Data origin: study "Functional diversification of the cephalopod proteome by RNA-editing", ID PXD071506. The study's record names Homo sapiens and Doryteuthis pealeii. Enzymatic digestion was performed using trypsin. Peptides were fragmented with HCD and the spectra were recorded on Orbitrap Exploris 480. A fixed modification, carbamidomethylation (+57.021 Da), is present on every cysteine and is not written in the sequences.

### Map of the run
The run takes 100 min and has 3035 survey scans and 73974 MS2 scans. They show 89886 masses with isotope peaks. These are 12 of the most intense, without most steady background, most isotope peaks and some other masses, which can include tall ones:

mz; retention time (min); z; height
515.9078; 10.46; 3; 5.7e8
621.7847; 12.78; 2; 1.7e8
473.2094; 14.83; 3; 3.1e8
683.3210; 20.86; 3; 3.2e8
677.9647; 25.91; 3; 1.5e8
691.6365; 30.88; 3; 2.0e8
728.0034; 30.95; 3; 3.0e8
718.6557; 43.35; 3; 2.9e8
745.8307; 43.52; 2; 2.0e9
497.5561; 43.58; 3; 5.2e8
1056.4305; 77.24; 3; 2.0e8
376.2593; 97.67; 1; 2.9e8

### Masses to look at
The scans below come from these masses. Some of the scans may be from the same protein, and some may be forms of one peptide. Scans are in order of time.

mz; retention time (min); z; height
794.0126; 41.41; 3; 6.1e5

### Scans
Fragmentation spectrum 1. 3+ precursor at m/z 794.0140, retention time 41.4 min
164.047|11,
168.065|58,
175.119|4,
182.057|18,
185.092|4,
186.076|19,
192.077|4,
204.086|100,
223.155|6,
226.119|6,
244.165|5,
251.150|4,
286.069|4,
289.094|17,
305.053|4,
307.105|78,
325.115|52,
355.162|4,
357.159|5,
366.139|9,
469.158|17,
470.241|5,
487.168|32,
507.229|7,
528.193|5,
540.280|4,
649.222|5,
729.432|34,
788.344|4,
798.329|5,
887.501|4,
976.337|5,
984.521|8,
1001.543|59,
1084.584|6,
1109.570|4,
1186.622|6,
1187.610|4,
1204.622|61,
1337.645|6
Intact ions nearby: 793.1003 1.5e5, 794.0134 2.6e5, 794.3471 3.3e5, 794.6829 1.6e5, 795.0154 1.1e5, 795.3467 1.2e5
Best candidate: N[Glycan:HexNAc2Hex6]GTPCVLLK (confidence 90%)
Peak annotations:
204.086,HexNAc
1204.622,Y1+
1001.543,Y0+
168.065,HexNAc-2H2O
729.432,y6+
186.076,HexNAc-H2O
366.139,HexHexNAc
470.241,int. PCVL
528.193,Hex2HexNAc
357.159,int. PCV
887.501,y8+

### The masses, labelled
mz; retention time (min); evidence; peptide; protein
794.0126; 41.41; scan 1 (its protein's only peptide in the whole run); N[Glycan:HexNAc2Hex6]GTPCVLLK; Na+/K+ ATPase beta subunit (A4LAB0) (rests on one peptide)